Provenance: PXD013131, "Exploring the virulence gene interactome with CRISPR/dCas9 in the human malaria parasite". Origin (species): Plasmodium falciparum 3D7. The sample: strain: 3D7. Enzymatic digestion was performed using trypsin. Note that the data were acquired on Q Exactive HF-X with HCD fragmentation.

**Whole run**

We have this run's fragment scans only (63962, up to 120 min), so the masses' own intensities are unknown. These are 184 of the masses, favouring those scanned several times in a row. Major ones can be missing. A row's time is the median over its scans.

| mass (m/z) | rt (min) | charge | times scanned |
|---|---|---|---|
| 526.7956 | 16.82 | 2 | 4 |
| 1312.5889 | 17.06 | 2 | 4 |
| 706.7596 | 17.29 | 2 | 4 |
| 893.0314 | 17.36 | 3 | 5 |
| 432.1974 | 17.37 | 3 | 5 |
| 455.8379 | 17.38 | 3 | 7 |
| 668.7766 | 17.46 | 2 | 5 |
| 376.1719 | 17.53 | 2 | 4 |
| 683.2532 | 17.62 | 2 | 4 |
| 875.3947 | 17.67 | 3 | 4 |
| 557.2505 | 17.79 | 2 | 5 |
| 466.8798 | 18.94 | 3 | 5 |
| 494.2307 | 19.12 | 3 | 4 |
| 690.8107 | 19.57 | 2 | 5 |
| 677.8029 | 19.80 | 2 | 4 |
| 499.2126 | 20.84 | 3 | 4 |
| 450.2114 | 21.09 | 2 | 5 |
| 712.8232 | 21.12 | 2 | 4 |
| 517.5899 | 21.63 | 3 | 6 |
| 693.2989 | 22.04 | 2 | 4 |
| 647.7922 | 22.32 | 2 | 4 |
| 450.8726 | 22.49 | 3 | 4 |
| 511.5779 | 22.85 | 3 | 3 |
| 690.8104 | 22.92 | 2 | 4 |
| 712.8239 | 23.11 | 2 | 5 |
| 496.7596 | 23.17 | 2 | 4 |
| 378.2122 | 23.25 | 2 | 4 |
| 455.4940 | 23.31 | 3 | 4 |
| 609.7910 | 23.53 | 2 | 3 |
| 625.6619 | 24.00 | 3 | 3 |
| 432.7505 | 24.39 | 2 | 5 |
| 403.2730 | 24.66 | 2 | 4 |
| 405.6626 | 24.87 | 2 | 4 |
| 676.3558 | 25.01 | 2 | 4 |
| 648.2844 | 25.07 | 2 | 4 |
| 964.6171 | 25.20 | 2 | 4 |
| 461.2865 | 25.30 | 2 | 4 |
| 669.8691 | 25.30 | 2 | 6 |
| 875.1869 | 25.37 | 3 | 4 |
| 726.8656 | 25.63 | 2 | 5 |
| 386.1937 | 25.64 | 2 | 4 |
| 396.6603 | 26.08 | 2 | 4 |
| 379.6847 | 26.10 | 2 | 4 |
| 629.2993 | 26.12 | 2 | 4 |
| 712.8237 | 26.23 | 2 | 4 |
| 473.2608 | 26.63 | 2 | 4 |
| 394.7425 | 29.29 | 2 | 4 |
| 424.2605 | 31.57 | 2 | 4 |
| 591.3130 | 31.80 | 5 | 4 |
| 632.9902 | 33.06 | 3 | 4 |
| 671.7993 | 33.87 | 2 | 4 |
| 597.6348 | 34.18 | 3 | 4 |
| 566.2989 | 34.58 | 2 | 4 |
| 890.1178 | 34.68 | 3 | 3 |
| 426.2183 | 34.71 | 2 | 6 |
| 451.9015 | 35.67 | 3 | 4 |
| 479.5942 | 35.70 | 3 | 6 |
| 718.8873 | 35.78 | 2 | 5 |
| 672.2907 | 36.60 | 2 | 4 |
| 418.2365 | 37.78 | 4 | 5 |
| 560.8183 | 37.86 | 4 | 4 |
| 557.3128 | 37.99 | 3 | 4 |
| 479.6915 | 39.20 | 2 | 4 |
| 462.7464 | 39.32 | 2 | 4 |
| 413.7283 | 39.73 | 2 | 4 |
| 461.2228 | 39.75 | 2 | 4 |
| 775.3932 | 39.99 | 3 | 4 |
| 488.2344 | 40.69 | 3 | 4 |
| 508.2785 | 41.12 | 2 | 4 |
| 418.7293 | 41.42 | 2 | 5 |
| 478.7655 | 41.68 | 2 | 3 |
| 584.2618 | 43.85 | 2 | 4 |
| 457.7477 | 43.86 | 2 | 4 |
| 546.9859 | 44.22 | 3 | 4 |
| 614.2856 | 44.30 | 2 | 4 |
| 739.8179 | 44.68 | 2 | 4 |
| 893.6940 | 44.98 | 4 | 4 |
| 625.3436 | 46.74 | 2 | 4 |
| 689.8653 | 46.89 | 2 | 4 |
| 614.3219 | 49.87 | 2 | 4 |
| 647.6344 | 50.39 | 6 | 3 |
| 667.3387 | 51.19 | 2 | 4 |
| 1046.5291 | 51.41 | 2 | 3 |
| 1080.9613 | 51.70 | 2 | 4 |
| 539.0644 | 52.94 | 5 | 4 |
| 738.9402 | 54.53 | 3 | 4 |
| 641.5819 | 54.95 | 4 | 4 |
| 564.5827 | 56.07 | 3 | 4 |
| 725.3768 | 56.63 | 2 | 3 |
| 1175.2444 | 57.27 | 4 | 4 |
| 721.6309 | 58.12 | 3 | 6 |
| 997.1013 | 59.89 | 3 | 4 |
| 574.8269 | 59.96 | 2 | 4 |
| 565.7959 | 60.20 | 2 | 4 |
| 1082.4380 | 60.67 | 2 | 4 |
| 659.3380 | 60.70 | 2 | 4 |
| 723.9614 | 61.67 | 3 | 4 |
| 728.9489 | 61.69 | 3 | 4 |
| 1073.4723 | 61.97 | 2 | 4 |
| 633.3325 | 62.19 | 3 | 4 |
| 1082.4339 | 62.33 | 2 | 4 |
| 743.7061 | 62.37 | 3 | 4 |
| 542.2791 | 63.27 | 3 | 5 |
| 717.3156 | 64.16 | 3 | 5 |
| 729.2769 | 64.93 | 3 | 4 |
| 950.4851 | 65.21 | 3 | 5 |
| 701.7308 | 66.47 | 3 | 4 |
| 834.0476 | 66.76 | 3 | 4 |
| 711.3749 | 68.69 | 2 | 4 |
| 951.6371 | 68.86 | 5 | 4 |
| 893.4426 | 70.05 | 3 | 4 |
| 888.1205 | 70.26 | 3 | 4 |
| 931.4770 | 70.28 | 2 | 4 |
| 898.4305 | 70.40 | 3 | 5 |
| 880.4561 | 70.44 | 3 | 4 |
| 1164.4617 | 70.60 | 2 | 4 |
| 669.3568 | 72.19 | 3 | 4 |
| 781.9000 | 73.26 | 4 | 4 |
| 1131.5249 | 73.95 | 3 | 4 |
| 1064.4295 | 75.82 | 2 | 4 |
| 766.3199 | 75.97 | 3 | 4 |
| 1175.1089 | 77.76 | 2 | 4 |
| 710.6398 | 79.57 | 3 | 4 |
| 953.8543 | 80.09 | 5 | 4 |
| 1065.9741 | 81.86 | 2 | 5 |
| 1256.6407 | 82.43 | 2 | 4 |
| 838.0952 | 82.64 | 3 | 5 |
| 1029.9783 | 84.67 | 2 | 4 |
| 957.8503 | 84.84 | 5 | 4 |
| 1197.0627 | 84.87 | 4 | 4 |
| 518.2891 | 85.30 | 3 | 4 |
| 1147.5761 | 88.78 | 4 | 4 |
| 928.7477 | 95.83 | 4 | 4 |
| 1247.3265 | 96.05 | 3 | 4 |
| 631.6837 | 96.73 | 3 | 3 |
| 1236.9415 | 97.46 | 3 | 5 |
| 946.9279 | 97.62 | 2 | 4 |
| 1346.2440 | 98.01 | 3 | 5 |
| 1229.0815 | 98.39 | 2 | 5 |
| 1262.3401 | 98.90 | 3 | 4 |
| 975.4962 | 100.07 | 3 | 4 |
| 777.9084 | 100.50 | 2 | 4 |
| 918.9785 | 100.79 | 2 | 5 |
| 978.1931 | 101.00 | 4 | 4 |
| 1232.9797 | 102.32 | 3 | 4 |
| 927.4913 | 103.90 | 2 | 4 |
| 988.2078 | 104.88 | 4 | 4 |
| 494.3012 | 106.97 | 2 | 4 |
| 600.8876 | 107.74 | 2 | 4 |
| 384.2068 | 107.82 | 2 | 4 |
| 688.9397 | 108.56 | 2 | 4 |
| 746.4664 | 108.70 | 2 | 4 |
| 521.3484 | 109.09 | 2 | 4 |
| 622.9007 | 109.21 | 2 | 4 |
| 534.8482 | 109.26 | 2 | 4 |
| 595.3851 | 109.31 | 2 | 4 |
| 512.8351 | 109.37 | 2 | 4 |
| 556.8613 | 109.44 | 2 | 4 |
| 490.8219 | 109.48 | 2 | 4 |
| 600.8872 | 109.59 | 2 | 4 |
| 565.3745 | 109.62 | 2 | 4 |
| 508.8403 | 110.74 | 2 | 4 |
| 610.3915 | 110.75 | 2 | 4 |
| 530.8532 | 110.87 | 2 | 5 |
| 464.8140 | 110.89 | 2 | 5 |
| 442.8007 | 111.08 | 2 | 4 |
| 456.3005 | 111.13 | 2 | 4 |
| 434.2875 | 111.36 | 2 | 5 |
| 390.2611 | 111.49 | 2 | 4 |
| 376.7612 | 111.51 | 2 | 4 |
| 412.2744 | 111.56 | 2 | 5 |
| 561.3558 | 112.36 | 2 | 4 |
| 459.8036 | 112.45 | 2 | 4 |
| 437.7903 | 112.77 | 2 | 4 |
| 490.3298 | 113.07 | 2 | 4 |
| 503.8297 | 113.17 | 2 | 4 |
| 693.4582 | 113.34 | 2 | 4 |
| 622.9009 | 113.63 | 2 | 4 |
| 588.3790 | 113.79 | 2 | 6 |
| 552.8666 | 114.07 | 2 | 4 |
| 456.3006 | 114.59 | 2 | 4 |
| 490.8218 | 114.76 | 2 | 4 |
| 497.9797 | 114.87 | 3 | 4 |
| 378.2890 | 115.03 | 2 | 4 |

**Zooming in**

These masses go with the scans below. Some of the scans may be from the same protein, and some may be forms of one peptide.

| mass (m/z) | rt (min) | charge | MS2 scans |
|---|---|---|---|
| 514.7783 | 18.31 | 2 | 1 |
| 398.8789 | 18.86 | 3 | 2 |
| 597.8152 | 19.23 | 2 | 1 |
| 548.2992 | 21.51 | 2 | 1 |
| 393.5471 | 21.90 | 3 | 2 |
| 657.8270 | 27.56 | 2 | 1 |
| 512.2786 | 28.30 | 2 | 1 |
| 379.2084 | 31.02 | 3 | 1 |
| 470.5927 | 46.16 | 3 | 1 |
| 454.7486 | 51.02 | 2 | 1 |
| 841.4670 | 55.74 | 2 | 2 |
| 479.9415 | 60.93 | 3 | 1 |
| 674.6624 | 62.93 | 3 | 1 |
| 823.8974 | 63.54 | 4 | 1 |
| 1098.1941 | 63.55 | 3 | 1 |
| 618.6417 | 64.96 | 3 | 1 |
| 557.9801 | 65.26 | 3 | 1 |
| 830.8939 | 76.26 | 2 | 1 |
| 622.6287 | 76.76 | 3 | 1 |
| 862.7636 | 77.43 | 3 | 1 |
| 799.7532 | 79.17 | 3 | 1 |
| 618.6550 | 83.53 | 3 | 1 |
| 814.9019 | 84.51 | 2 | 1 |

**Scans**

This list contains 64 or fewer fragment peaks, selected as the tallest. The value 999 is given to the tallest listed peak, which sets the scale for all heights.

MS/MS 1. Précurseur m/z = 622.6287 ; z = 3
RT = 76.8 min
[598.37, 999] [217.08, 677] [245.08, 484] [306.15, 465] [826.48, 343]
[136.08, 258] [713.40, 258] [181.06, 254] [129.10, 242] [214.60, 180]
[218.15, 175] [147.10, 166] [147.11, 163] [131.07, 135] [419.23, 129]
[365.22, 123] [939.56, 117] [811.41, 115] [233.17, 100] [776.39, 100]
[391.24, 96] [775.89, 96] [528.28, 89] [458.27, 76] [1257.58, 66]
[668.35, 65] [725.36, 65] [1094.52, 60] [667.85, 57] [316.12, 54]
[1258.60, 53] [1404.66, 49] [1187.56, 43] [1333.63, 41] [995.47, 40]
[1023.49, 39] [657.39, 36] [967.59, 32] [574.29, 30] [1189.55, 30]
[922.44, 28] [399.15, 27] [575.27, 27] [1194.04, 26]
Top hit: DEATDFERFQVYFAK (99%)
Assigned peaks: 217.08 (a2), 245.08 (b2), 136.08 (imm. Y), 129.10 (y1-H2O), 218.15 (y2), 147.11 (y1), 365.22 (y3), 811.41 (y13²⁺), 776.39 (y12²⁺+i), 775.89 (y12²⁺), 528.28 (y4), 668.35 (y10²⁺+i), 725.36 (y11²⁺), 667.85 (y10²⁺), 316.12 (b3), 399.15 (b4-H2O)

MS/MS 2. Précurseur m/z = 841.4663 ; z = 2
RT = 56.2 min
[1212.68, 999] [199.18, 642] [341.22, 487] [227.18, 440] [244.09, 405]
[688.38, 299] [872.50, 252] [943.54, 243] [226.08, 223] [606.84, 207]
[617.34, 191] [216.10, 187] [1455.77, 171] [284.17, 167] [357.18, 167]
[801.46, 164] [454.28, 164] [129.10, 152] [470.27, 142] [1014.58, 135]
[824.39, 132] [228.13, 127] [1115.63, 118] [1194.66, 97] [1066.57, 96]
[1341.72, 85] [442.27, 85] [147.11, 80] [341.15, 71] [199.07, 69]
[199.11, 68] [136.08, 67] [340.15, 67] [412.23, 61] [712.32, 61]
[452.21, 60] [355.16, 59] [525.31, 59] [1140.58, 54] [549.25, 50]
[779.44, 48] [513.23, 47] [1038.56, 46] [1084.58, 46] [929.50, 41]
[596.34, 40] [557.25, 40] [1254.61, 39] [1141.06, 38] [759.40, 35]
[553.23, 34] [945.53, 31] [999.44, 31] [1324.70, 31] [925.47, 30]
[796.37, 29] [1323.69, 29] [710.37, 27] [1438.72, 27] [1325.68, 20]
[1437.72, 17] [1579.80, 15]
Top hit: IINEPTAAAIAYGLHK (99%)
Assigned peaks: 1212.68 (y12), 199.18 (a2), 341.22 (b3), 227.18 (b2), 244.09 (internal NE), 688.38 (y6), 872.50 (y8), 943.54 (y9), 226.08 (internal NE-H2O), 606.84 (y12²⁺), 617.34 (y5), 216.10 (internal NE-CO), 1455.77 (y14), 284.17 (y2), 357.18 (internal INE), 801.46 (y7), 454.28 (y4), 129.10 (y1-H2O), 470.27 (b4), 1014.58 (y10), 228.13 (internal IN), 1115.63 (y11), 1194.66 (y12-H2O), 1341.72 (y13), 442.27 (a4), 147.11 (y1), 341.15 (internal NEP), 199.11 (internal PT), 136.08 (imm. Y), 525.31 (internal PTAAAI), 1324.70 (y13-NH3)

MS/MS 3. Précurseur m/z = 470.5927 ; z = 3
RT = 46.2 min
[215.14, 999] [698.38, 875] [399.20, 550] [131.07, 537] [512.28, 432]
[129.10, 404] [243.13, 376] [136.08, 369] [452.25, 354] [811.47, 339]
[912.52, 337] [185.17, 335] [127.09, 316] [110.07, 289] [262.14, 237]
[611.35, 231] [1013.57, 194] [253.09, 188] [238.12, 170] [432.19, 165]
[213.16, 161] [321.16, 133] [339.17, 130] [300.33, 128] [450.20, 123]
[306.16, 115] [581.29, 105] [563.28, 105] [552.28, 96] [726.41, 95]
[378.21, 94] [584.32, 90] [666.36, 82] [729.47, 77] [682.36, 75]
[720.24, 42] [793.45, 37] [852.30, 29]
Top hit: LEGPTTLSVLHDK (99%)
Assigned peaks: 215.14 (a2), 698.38 (y6), 399.20 (y3), 512.28 (y4), 129.10 (y1-H2O), 243.13 (b2), 811.47 (y7), 912.52 (y8), 185.17 (internal VL-CO), 110.07 (imm. H), 262.14 (y2), 611.35 (y5), 1013.57 (y9), 253.09 (internal HD), 213.16 (internal VL), 581.29 (b6-H2O), 584.32 (y11²⁺), 793.45 (y7-H2O)

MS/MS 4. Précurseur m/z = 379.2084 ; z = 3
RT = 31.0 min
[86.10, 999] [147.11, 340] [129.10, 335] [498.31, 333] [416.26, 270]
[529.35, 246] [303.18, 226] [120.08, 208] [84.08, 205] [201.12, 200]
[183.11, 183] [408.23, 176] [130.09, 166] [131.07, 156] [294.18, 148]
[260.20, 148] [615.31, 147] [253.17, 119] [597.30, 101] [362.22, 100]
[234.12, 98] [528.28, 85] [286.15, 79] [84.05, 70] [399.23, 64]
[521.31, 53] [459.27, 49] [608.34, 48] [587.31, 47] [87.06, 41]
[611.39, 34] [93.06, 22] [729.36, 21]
Top hit: IREESLNFK (99%)
Assigned peaks: 86.10 (imm. L/I), 147.11 (y1), 129.10 (y1-H2O), 120.08 (imm. F), 84.08 (imm. K-NH3), 201.12 (internal SL), 183.11 (internal SL-H2O), 408.23 (y3), 130.09 (y1-NH3), 294.18 (y2), 615.31 (b5), 253.17 (b2-NH3), 597.30 (b5-H2O), 528.28 (b4), 286.15 (internal RE), 84.05 (imm. E-H2O), 399.23 (b3), 521.31 (y4), 608.34 (y5), 587.31 (a5), 87.06 (imm. N)

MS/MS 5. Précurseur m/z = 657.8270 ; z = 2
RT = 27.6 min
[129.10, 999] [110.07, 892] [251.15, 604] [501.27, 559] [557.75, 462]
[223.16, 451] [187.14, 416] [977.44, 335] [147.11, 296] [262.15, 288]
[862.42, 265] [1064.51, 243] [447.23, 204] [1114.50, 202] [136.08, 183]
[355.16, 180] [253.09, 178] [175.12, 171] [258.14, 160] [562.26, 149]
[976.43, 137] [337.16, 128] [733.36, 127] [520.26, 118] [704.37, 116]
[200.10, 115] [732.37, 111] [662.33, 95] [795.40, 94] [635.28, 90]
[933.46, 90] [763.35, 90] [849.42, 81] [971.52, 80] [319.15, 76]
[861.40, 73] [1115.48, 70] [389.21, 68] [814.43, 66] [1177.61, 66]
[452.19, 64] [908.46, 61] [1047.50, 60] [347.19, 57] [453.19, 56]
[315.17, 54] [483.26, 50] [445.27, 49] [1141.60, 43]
Top hit: HLSQTIDMNQK (99%)
Assigned peaks: 129.10 (y1-H2O), 110.07 (imm. H), 251.15 (b2), 223.16 (a2), 147.11 (y1), 1064.51 (y9), 258.14 (y2-NH3), 520.26 (y4), 795.40 (b7), 635.28 (y5), 849.42 (y7), 389.21 (y3), 1177.61 (y10), 1047.50 (y9-NH3)

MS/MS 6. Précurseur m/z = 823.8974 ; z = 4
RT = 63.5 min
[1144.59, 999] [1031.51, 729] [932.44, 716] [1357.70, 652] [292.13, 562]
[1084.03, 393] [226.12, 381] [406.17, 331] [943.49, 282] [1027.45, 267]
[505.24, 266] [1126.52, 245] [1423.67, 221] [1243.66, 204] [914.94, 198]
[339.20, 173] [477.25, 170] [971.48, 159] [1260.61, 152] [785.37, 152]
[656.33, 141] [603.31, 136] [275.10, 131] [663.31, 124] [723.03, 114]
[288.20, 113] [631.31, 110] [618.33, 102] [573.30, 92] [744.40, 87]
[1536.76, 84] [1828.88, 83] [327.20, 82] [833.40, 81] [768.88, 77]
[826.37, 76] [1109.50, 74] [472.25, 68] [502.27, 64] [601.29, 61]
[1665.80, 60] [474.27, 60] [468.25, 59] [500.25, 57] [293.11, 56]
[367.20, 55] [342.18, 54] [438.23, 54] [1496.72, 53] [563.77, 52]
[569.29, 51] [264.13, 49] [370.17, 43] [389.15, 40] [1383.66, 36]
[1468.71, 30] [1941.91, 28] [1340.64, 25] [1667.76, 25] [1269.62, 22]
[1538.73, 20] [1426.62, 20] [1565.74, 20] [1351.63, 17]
Top hit: NKQEYYSNVPQIYEIYDTTPKDEGELR (99%)
Assigned peaks: 1084.03 (y18²⁺), 226.12 (b2-NH3), 943.49 (y8), 1027.45 (b8), 1126.52 (b9), 1423.67 (y12), 914.94 (y15²⁺), 339.20 (internal PQI), 971.48 (y16²⁺), 1260.61 (y11), 603.31 (y5), 663.31 (b5), 723.03 (y18³⁺), 288.20 (y2), 631.31 (internal PQIYE), 573.30 (y10²⁺), 744.40 (internal PQIYEI), 1536.76 (y13), 1828.88 (y15), 327.20 (internal TPK), 833.40 (y14²⁺), 768.88 (y13²⁺), 826.37 (b6), 1109.50 (b9-NH3), 472.25 (y8²⁺), 502.27 (internal PQIY), 1665.80 (y14), 474.27 (y4), 500.25 (b4), 563.77 (b9²⁺), 1351.63 (b11)

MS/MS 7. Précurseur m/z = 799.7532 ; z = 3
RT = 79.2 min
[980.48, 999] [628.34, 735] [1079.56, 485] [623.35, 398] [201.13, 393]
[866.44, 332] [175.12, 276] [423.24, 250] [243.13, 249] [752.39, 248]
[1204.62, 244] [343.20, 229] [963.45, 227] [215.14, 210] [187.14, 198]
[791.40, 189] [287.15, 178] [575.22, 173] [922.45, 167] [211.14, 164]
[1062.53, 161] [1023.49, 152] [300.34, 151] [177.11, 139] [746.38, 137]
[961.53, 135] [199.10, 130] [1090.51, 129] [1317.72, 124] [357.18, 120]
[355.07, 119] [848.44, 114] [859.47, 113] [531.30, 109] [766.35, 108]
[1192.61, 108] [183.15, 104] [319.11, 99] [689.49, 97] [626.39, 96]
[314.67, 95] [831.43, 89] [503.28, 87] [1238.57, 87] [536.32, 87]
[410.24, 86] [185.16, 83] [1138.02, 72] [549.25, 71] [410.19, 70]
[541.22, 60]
Top hit: VKELYNTLNELVNNESITFR via the M+1 peak (99%)
Assigned peaks: 980.48 (y8), 1079.56 (y9), 623.35 (y5), 201.13 (internal SI), 866.44 (y7), 175.12 (y1), 423.24 (y3), 752.39 (y6), 1204.62 (b10), 963.45 (y8-NH3), 215.14 (internal TL), 187.14 (internal TL-CO), 922.45 (b16-NH3²⁺), 211.14 (b2-NH3), 1062.53 (y9-NH3), 961.53 (b8), 1317.72 (b11), 357.18 (internal LNE), 848.44 (b7), 1192.61 (y10), 831.43 (b7-NH3), 536.32 (y4)

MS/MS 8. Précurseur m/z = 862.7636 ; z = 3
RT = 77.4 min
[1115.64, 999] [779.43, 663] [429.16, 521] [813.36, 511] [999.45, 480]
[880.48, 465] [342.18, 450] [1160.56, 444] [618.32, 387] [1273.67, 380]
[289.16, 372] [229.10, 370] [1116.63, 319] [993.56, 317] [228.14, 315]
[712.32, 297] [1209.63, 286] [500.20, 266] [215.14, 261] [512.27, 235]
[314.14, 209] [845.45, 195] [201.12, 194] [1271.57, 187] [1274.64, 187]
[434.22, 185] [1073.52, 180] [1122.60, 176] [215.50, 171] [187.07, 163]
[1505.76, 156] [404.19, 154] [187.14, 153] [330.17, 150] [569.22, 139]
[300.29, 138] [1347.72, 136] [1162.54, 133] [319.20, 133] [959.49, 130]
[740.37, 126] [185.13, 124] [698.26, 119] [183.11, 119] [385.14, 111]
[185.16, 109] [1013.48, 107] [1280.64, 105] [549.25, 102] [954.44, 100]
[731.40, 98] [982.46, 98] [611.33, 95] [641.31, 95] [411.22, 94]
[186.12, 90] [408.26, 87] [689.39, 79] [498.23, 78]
Top hit: NNLLDESINNSVISNNNITLDNR (99%)
Assigned peaks: 342.18 (b3), 1160.56 (y10), 618.32 (y5), 1273.67 (y11), 289.16 (y2), 229.10 (b2), 845.45 (y7), 1073.52 (y9), 404.19 (y3), 330.17 (internal ESI), 959.49 (y8), 1013.48 (b9), 731.40 (y6)

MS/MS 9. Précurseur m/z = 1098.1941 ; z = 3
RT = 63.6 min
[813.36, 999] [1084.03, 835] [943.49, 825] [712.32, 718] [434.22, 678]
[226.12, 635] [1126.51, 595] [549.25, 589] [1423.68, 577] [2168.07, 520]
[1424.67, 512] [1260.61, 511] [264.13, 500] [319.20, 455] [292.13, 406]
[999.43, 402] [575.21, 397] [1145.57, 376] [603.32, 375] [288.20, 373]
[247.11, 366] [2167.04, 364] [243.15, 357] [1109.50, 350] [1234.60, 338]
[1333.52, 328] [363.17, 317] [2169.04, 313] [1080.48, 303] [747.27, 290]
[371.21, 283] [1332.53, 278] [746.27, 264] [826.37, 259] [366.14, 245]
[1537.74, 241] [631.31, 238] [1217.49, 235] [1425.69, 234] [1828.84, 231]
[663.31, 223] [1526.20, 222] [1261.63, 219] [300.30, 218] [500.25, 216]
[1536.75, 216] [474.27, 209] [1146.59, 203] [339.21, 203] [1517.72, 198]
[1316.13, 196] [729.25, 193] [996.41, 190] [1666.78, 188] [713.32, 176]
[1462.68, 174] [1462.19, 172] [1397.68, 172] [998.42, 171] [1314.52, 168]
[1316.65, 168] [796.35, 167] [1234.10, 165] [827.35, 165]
Same neutral mass as scan 6, at another charge and at about the same time. Recurring here: scan 6's y4, y5, y8, y11, y12, y13, y15 and y18²⁺.
Top hit: NKQEYYSNVPQIYEIYDTTPKDEGELR (99%)
Assigned peaks: 1084.03 (y18²⁺), 943.49 (y8), 226.12 (b2-NH3), 1126.51 (b9), 1423.68 (y12), 1260.61 (y11), 1145.57 (y10), 603.32 (y5), 288.20 (y2), 2167.04 (y18), 243.15 (b2), 1109.50 (b9-NH3), 1234.60 (y21²⁺+i), 371.21 (b3), 826.37 (b6), 1537.74 (y13+i), 631.31 (internal PQIYE), 1828.84 (y15), 663.31 (b5), 500.25 (b4), 1536.75 (y13), 474.27 (y4), 1234.10 (y21²⁺)

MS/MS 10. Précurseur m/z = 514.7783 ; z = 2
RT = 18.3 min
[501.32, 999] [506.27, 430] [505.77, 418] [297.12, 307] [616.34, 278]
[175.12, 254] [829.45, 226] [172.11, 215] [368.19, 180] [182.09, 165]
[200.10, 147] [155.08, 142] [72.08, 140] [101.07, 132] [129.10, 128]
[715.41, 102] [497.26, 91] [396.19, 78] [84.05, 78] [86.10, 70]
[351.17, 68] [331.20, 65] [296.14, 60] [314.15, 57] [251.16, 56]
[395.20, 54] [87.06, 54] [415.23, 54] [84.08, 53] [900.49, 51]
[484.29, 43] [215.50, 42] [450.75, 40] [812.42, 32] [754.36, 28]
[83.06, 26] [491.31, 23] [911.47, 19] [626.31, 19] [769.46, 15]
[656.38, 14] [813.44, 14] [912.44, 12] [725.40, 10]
Top hit: QANVDPTKR (99%)
Assigned peaks: 501.32 (y4), 506.27 (parent-NH3²⁺), 505.77 (parent-H2O²⁺), 297.12 (b3-NH3), 616.34 (y5), 175.12 (y1), 829.45 (y7), 172.11 (a2), 182.09 (b2-H2O), 200.10 (b2), 72.08 (imm. V), 101.07 (a1), 715.41 (y6), 396.19 (b4-NH3), 84.05 (imm. Q-NH3), 296.14 (b3-H2O), 314.15 (b3), 251.16 (y4²⁺), 395.20 (b4-H2O), 87.06 (imm. N), 415.23 (y7²⁺), 84.08 (imm. K-NH3), 900.49 (y8), 484.29 (y4-NH3), 450.75 (y8²⁺), 812.42 (y7-NH3)

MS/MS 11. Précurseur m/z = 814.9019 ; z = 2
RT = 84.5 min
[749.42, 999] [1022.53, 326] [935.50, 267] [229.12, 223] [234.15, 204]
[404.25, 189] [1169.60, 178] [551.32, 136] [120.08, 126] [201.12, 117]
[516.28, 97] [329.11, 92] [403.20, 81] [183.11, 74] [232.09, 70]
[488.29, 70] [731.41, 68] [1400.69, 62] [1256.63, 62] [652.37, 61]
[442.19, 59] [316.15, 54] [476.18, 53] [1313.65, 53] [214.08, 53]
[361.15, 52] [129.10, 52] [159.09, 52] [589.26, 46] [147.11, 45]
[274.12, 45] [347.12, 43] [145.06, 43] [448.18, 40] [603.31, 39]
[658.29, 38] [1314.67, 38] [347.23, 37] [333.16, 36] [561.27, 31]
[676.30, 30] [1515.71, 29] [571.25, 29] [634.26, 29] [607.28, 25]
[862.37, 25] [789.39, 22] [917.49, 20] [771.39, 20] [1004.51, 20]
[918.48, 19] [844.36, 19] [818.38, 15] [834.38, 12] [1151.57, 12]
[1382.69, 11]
Top hit: LDSGSFSWPTFGISK (99%)
Assigned peaks: 749.42 (y7), 1022.53 (y9), 935.50 (y8), 229.12 (b2), 234.15 (y2), 404.25 (y4), 1169.60 (y10), 551.32 (y5), 120.08 (imm. F), 201.12 (a2), 516.28 (internal PTFGI), 403.20 (internal PTFG), 232.09 (internal SGS), 731.41 (y7-H2O), 1400.69 (y13), 1256.63 (y11), 652.37 (y6), 442.19 (b5-H2O), 316.15 (b3), 1313.65 (y12), 214.08 (internal SGS-H2O), 129.10 (y1-H2O), 159.09 (imm. W), 589.26 (b6-H2O), 147.11 (y1), 274.12 (internal SW), 347.12 (internal DSGS), 145.06 (internal SG), 603.31 (internal PTFGIS), 347.23 (y3), 676.30 (b7-H2O), 1515.71 (y14), 607.28 (b6), 862.37 (b8-H2O), 917.49 (y8-H2O), 1004.51 (y9-H2O), 918.48 (y8-NH3), 1382.69 (y13-H2O)

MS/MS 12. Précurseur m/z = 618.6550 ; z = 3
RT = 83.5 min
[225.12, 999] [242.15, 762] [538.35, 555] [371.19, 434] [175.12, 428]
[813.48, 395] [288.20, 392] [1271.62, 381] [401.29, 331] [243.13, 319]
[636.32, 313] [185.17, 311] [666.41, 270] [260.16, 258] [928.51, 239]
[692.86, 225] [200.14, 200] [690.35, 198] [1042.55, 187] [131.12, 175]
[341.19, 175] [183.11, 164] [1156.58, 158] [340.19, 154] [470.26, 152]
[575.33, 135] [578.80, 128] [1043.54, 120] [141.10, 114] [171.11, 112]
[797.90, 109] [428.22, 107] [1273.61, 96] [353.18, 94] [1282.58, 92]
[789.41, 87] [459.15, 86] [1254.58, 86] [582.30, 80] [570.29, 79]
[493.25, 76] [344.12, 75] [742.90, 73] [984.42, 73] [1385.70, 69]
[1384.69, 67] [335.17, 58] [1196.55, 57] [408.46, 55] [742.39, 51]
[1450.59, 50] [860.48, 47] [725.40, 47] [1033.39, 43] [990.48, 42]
Top hit: [Acetyl]-SLQVIDNNDFQHILR (99%)
Assigned peaks: 225.12 (b2-H2O), 242.15 (internal LQ), 538.35 (y4), 371.19 (b3), 175.12 (y1), 813.48 (y6), 288.20 (y2), 1271.62 (y10), 401.29 (y3), 243.13 (b2), 636.32 (y10²⁺), 666.41 (y5), 928.51 (y7), 692.86 (y11²⁺), 1042.55 (y8), 1156.58 (y9), 470.26 (b4), 578.80 (y9²⁺), 797.90 (y13-NH3²⁺), 353.18 (b3-H2O), 459.15 (internal DNND), 1254.58 (y10-NH3), 570.29 (y9-NH3²⁺), 344.12 (internal DNN), 742.90 (y12²⁺+i), 1385.70 (y11+i), 1384.69 (y11), 742.39 (y12²⁺)

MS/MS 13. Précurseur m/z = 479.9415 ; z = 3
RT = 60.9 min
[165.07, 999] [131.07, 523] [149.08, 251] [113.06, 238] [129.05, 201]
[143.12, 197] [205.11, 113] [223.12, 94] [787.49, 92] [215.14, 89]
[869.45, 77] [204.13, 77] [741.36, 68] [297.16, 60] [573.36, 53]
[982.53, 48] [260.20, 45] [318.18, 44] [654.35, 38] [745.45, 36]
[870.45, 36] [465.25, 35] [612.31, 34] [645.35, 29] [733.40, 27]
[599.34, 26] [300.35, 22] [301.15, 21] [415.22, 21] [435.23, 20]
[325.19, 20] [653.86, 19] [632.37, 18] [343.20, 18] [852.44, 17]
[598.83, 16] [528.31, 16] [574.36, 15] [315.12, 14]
Top hit: IQTLIKEFFNGK (90%)
Assigned peaks: 869.45 (y7), 204.13 (y2), 741.36 (y6), 982.53 (y8), 318.18 (y3), 654.35 (y11-NH3²⁺), 465.25 (y4), 612.31 (y5), 301.15 (y3-NH3), 435.23 (y7²⁺), 325.19 (b3-H2O), 653.86 (y11-H2O²⁺), 343.20 (b3), 598.83 (y10²⁺)

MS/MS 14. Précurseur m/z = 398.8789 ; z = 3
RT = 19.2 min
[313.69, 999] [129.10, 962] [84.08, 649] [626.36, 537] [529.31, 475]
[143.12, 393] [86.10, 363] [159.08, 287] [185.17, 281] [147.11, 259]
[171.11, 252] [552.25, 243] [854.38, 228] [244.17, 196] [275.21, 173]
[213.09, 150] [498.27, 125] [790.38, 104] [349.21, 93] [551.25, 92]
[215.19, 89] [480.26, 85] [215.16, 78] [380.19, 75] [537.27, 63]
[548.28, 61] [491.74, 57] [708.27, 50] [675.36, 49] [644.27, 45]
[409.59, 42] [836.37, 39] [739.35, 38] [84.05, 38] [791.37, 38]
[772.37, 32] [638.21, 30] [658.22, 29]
Top hit: VLKDAMM[Oxidation]DKK (90%) / VLKDAM[Oxidation]MDKK (5%)
Too few site-determining ions to place the modification firmly.
Assigned peaks (first sequence): 129.10 (y1-H2O), 84.08 (imm. K-NH3), 86.10 (imm. L/I), 185.17 (a2), 147.11 (y1), 854.38 (y7), 275.21 (y2), 790.38 (y7-CH4SO), 537.27 (y4), 548.28 (y9²⁺), 491.74 (y8²⁺), 836.37 (y7-H2O), 739.35 (y6)

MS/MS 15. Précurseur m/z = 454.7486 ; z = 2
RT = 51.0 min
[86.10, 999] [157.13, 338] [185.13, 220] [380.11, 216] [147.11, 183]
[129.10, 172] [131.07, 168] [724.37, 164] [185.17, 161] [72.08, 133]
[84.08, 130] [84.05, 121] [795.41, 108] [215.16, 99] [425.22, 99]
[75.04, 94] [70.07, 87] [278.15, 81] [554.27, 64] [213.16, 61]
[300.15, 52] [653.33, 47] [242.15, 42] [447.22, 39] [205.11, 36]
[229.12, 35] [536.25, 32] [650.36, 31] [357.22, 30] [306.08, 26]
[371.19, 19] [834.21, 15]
Top hit: LAAVEFMK (99%)
Assigned peaks: 86.10 (imm. L/I), 157.13 (a2), 185.13 (b2), 147.11 (y1), 129.10 (y1-H2O), 724.37 (y6), 72.08 (imm. V), 84.08 (imm. K-NH3), 84.05 (imm. E-H2O), 795.41 (y7), 425.22 (y3), 278.15 (y2), 554.27 (y4), 300.15 (internal AVE), 653.33 (y5), 242.15 (internal AAV), 447.22 (internal AVEF), 229.12 (internal VE), 536.25 (y4-H2O), 371.19 (internal AAVE)

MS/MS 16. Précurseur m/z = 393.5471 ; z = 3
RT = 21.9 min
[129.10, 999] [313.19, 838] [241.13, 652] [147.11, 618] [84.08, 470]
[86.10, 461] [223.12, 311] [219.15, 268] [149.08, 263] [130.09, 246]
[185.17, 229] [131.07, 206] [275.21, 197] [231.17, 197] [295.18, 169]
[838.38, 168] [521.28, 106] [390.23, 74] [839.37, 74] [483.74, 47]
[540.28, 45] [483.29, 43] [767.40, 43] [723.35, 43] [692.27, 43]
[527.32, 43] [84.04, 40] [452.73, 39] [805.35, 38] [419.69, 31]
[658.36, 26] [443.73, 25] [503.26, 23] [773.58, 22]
Compared with scan 14, this peptide measures about 16.00 Da lighter. Shared peaks include that scan's y1 and y2. Moved by the same mass, divided by the ion's charge: scan 14's y4 to 521.28, y6 to 723.35, y7 to 838.38, y8²⁺ to 483.74, y9²⁺ to 540.28.
Top hit: VLKDAMMDKK (99%)
Assigned peaks: 129.10 (y1-H2O), 147.11 (y1), 84.08 (imm. K-NH3), 86.10 (imm. L/I), 130.09 (y1-NH3), 185.17 (a2), 275.21 (y2), 838.38 (y7), 521.28 (y4), 390.23 (y3), 483.74 (y8²⁺), 540.28 (y9²⁺), 723.35 (y6), 527.32 (b5), 419.69 (y7²⁺), 658.36 (b6), 503.26 (y4-H2O)

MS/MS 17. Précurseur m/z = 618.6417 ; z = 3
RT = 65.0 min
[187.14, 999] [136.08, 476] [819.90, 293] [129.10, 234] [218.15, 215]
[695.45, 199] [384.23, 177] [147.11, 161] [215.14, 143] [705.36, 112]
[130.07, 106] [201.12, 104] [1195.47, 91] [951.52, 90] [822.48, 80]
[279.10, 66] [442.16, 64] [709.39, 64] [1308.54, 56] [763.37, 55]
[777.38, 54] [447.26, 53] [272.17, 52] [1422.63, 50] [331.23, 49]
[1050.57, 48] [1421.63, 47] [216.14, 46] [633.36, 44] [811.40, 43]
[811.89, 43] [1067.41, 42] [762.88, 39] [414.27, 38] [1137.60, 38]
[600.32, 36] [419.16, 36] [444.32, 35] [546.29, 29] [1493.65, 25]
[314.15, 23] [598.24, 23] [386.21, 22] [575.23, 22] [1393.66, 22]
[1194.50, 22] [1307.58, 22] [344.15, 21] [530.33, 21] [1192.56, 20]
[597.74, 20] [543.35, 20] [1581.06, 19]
Top hit: not identified

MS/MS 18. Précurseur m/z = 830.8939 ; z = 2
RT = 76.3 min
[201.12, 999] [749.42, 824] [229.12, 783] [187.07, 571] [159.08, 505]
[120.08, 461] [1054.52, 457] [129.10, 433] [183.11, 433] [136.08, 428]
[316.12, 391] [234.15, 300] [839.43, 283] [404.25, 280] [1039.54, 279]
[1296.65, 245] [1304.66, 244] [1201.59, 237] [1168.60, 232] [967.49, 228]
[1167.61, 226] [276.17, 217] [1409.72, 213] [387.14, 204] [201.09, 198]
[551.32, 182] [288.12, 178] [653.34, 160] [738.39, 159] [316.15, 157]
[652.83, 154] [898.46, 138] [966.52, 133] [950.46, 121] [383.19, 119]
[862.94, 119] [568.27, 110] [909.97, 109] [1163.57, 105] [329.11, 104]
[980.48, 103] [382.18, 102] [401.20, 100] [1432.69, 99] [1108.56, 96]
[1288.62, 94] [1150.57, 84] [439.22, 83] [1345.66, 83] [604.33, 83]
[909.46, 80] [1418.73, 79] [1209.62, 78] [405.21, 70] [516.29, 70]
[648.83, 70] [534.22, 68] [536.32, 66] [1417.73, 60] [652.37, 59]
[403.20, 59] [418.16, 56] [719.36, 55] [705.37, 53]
Against scan 11, this peptide measures about 31.98 Da heavier. Recurring here: that scan's b2, b3, y2, y4, y5, y6 and y7. Moved by the same mass: scan 11's y8 to 967.49, y9 to 1054.52, y10 to 1201.59, y11 to 1288.62, y12 to 1345.66.
Top hit: LDSGSFSW[Dioxidation]PTFGISK (90%)
Assigned peaks: 201.12 (a2), 749.42 (y7), 229.12 (b2), 120.08 (imm. F), 1054.52 (y9), 129.10 (y1-H2O), 234.15 (y2), 404.25 (y4), 1201.59 (y10), 967.49 (y8), 551.32 (y5), 316.15 (b3), 950.46 (y8-NH3), 1432.69 (y13), 1288.62 (y11), 1345.66 (y12), 516.29 (internal PTFGI), 652.37 (y6), 403.20 (internal PTFG)

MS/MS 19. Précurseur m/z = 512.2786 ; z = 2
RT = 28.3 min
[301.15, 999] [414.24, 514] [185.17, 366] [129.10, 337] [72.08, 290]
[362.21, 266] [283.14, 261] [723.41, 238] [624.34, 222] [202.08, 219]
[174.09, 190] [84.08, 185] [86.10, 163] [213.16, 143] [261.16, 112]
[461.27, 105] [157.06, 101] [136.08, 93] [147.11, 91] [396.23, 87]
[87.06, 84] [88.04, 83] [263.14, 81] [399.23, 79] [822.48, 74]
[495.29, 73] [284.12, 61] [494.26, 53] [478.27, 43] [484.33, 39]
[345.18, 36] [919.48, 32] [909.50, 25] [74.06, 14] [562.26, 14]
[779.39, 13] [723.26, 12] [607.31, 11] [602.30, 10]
Top hit: NSVVYVTNK (99%)
Assigned peaks: 301.15 (b3), 129.10 (y1-H2O), 72.08 (imm. V), 362.21 (y3), 283.14 (b3-H2O), 723.41 (y6), 624.34 (y5), 202.08 (b2), 174.09 (a2), 84.08 (imm. K-NH3), 261.16 (y2), 461.27 (y4), 136.08 (imm. Y), 147.11 (y1), 87.06 (a1), 263.14 (internal VY), 822.48 (y7), 284.12 (b3-NH3), 345.18 (y3-NH3), 909.50 (y8), 74.06 (imm. T), 607.31 (y5-NH3)

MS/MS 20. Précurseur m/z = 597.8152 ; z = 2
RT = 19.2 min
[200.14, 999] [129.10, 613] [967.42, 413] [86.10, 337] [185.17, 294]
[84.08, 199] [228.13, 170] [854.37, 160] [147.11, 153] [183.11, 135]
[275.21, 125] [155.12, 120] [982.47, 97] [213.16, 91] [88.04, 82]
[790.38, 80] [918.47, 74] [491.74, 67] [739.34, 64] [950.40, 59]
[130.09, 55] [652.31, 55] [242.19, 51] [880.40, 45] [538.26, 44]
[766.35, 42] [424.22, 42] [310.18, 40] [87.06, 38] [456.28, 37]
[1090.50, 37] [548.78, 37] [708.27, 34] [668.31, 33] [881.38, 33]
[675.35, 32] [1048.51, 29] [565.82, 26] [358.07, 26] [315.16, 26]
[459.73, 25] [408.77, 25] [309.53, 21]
The same neutral mass as scan 14, in a different charge state and at about the same time. A modification may sit on another residue here, which would move the fragments between the two sites. The peaks in common include that scan's y1, y2, y6, y7 and y8²⁺.
Top hit: VLKDAM[Oxidation]MDKK (50%) / VLKDAMM[Oxidation]DKK (50%)
Too few site-determining ions to place the modification firmly.
Assigned peaks (first sequence): 129.10 (y1-H2O), 86.10 (imm. L/I), 185.17 (a2), 84.08 (imm. K-NH3), 854.37 (y7), 147.11 (y1), 275.21 (y2), 982.47 (y8), 213.16 (b2), 88.04 (imm. D), 790.38 (y7-CH4SO), 918.47 (y8-CH4SO), 491.74 (y8²⁺), 739.34 (y6), 130.09 (y1-NH3), 456.28 (b4), 668.31 (y5), 675.35 (y6-CH4SO), 1048.51 (b9), 565.82 (parent-CH4SO²⁺), 315.16 (internal KDA)

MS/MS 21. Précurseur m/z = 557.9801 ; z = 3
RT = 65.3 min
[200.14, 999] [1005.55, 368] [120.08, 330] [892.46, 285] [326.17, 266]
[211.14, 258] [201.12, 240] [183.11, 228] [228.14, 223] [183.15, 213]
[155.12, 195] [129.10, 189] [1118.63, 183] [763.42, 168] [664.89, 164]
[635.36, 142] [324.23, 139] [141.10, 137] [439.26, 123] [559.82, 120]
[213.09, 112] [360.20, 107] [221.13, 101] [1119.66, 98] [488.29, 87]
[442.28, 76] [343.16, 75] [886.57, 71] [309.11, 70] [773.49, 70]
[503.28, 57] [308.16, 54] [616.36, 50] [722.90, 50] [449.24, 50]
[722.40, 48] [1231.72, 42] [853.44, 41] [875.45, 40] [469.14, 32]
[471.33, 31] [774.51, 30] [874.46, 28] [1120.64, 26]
Top hit: NIDPLLLEQFKQGR via the M+1 peak (99%)
Assigned peaks: 200.14 (a2), 1005.55 (y8), 120.08 (imm. F), 892.46 (y7), 326.17 (internal IDP), 211.14 (internal PL), 228.14 (b2), 183.15 (internal PL-CO), 1118.63 (y9), 763.42 (y6), 664.89 (y11²⁺), 635.36 (y5), 324.23 (internal PLL), 439.26 (internal IDPL), 559.82 (y9²⁺), 213.09 (internal DP), 360.20 (y3), 488.29 (y4), 343.16 (b3), 503.28 (y8²⁺), 616.36 (y10²⁺), 722.90 (y12²⁺+i), 722.40 (y12²⁺), 1231.72 (y10), 875.45 (y7-NH3), 874.46 (y7-H2O)

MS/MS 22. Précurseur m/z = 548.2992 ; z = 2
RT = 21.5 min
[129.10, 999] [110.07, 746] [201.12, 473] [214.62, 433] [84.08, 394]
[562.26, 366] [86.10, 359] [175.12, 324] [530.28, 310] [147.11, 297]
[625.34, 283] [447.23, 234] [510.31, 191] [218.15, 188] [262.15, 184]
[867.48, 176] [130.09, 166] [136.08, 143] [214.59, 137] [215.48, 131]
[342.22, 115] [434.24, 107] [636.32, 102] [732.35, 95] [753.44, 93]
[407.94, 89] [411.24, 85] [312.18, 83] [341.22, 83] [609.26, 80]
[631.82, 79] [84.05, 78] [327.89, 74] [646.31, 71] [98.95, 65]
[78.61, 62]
Top hit: DINKDVVHR (99%)
Assigned peaks: 110.07 (imm. H), 201.12 (a2), 84.08 (imm. K-NH3), 86.10 (imm. L/I), 175.12 (y1), 625.34 (y5), 510.31 (y4), 867.48 (y7), 434.24 (y7²⁺), 753.44 (y6), 411.24 (y3), 312.18 (y2)

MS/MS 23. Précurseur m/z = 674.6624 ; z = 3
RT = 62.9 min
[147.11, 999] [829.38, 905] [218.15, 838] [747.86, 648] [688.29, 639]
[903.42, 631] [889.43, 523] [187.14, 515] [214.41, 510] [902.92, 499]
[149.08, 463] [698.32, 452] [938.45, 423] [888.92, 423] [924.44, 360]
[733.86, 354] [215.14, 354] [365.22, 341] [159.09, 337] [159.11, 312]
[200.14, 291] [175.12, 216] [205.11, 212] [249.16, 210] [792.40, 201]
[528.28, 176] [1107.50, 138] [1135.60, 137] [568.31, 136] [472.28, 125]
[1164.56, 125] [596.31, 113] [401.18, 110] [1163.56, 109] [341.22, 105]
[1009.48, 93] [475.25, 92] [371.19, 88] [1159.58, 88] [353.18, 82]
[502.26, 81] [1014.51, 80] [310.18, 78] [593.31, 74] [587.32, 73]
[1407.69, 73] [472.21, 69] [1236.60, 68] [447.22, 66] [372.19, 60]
Compared with scan 1, this peptide measures about 156.10 Da heavier. Shared peaks include that scan's y1, y2, y3 and y4. Moved by the same mass: that scan's b2 to 401.18 (b3 here).
Top hit: RDEATDFERFQVYFAK (99%)
Assigned peaks: 147.11 (y1), 829.38 (b13²⁺), 218.15 (y2), 747.86 (b12²⁺), 688.29 (b6), 903.42 (b14²⁺+i), 902.92 (b14²⁺), 698.32 (b11²⁺), 938.45 (b15²⁺), 924.44 (y15-H2O²⁺), 365.22 (y3), 200.14 (y2-H2O), 528.28 (y4), 401.18 (b3)

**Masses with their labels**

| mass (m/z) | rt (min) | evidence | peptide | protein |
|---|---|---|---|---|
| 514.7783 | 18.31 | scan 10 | QANVDPTKR | 40S ribosomal protein S18, putative (Q8IIA2) |
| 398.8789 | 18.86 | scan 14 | VLKDAMM[Oxidation]DKK (site uncertain) | Heat shock 70 kDa protein (P11144) |
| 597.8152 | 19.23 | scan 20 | VLKDAM[Oxidation]MDKK (site uncertain) | Heat shock 70 kDa protein (P11144) |
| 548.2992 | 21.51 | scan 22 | DINKDVVHR | ABC transporter E family member 1, putative (Q8I6Z4) |
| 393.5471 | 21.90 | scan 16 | VLKDAMMDKK | Heat shock 70 kDa protein (P11144) |
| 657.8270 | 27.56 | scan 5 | HLSQTIDMNQK | AP2 domain transcription factor AP2-EXP (Q8IKH2) |
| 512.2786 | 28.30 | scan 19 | NSVVYVTNK | Uncharacterized protein (Q8IE43) |
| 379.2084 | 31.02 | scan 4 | IREESLNFK | ABC transporter E family member 1, putative (Q8I6Z4) |
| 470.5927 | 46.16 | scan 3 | LEGPTTLSVLHDK | Polyadenylate-binding protein-interacting protein 1, putative (Q8IIS9) |
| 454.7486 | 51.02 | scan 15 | LAAVEFMK | AP2 domain transcription factor AP2-EXP (Q8IKH2) |
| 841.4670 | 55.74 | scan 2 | IINEPTAAAIAYGLHK | Heat shock 70 kDa protein (P11144) |
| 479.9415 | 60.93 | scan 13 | IQTLIKEFFNGK | Heat shock 70 kDa protein (P11144) |
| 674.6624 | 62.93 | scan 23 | RDEATDFERFQVYFAK | 60S ribosomal protein L14, putative (Q8ILE8) |
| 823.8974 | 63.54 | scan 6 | NKQEYYSNVPQIYEIYDTTPKDEGELR | Uncharacterized protein (Q8IE43) |
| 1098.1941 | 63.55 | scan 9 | NKQEYYSNVPQIYEIYDTTPKDEGELR | Uncharacterized protein (Q8IE43) |
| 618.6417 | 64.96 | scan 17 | unknown | - |
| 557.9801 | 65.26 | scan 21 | NIDPLLLEQFKQGR via the M+1 peak | 40S ribosomal protein S8 (Q8IM10) |
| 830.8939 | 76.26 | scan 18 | LDSGSFSW[Dioxidation]PTFGISK | 40S ribosomal protein S8 (Q8IM10) |
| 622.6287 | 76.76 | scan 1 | DEATDFERFQVYFAK | 60S ribosomal protein L14, putative (Q8ILE8) |
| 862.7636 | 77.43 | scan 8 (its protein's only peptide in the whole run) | NNLLDESINNSVISNNNITLDNR | 3'-5' exonuclease domain-containing protein (Q8IBH8) (rests on one peptide) |
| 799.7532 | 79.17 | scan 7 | VKELYNTLNELVNNESITFR via the M+1 peak | Polyadenylate-binding protein-interacting protein 1, putative (Q8IIS9) |
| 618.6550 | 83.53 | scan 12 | [Acetyl]-SLQVIDNNDFQHILR | 40S ribosomal protein S18, putative (Q8IIA2) |
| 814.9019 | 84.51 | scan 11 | LDSGSFSWPTFGISK | 40S ribosomal protein S8 (Q8IM10) |

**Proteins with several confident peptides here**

- Scans 1 and 23: 2 peptides of 60S ribosomal protein L14, putative (PF3D7_1431700, Q8ILE8). These scans cover residues 120-135 of its 165 residues.
- Scans 2, 13, 14, 16 and 20: 3 peptides of Heat shock 70 kDa protein (P11144). These scans cover residues 184-199, 333-342 and 359-370 of its 681 residues.
- Scans 3 and 7: 2 peptides of Polyadenylate-binding protein-interacting protein 1, putative (PF3D7_1107300, Q8IIS9). These scans cover residues 2882-2901 and 2925-2937 of its 3334 residues.
- Scans 4 and 22: 2 peptides of ABC transporter E family member 1, putative (PF3D7_1368200, Q8I6Z4). These scans cover residues 92-100 and 339-347 of its 619 residues.
- Scans 5 and 15: 2 peptides of AP2 domain transcription factor AP2-EXP (PF3D7_1466400, Q8IKH2). These scans cover residues 107-114 and 668-678 of its 813 residues.
- Scans 6, 9 and 19: 2 peptides of Uncharacterized protein (PF3D7_1328300, Q8IE43). These scans cover residues 91-117 and 257-265 of its 332 residues.
- Scans 10 and 12: 2 peptides of 40S ribosomal protein S18, putative (PF3D7_1126200, Q8IIA2). These scans cover residues 2-16 and 49-57 of its 156 residues.
- Scans 11, 18 and 21: 2 peptides of 40S ribosomal protein S8 (PF3D7_1408600, Q8IM10). These scans cover residues 60-74 and 167-180 of its 218 residues.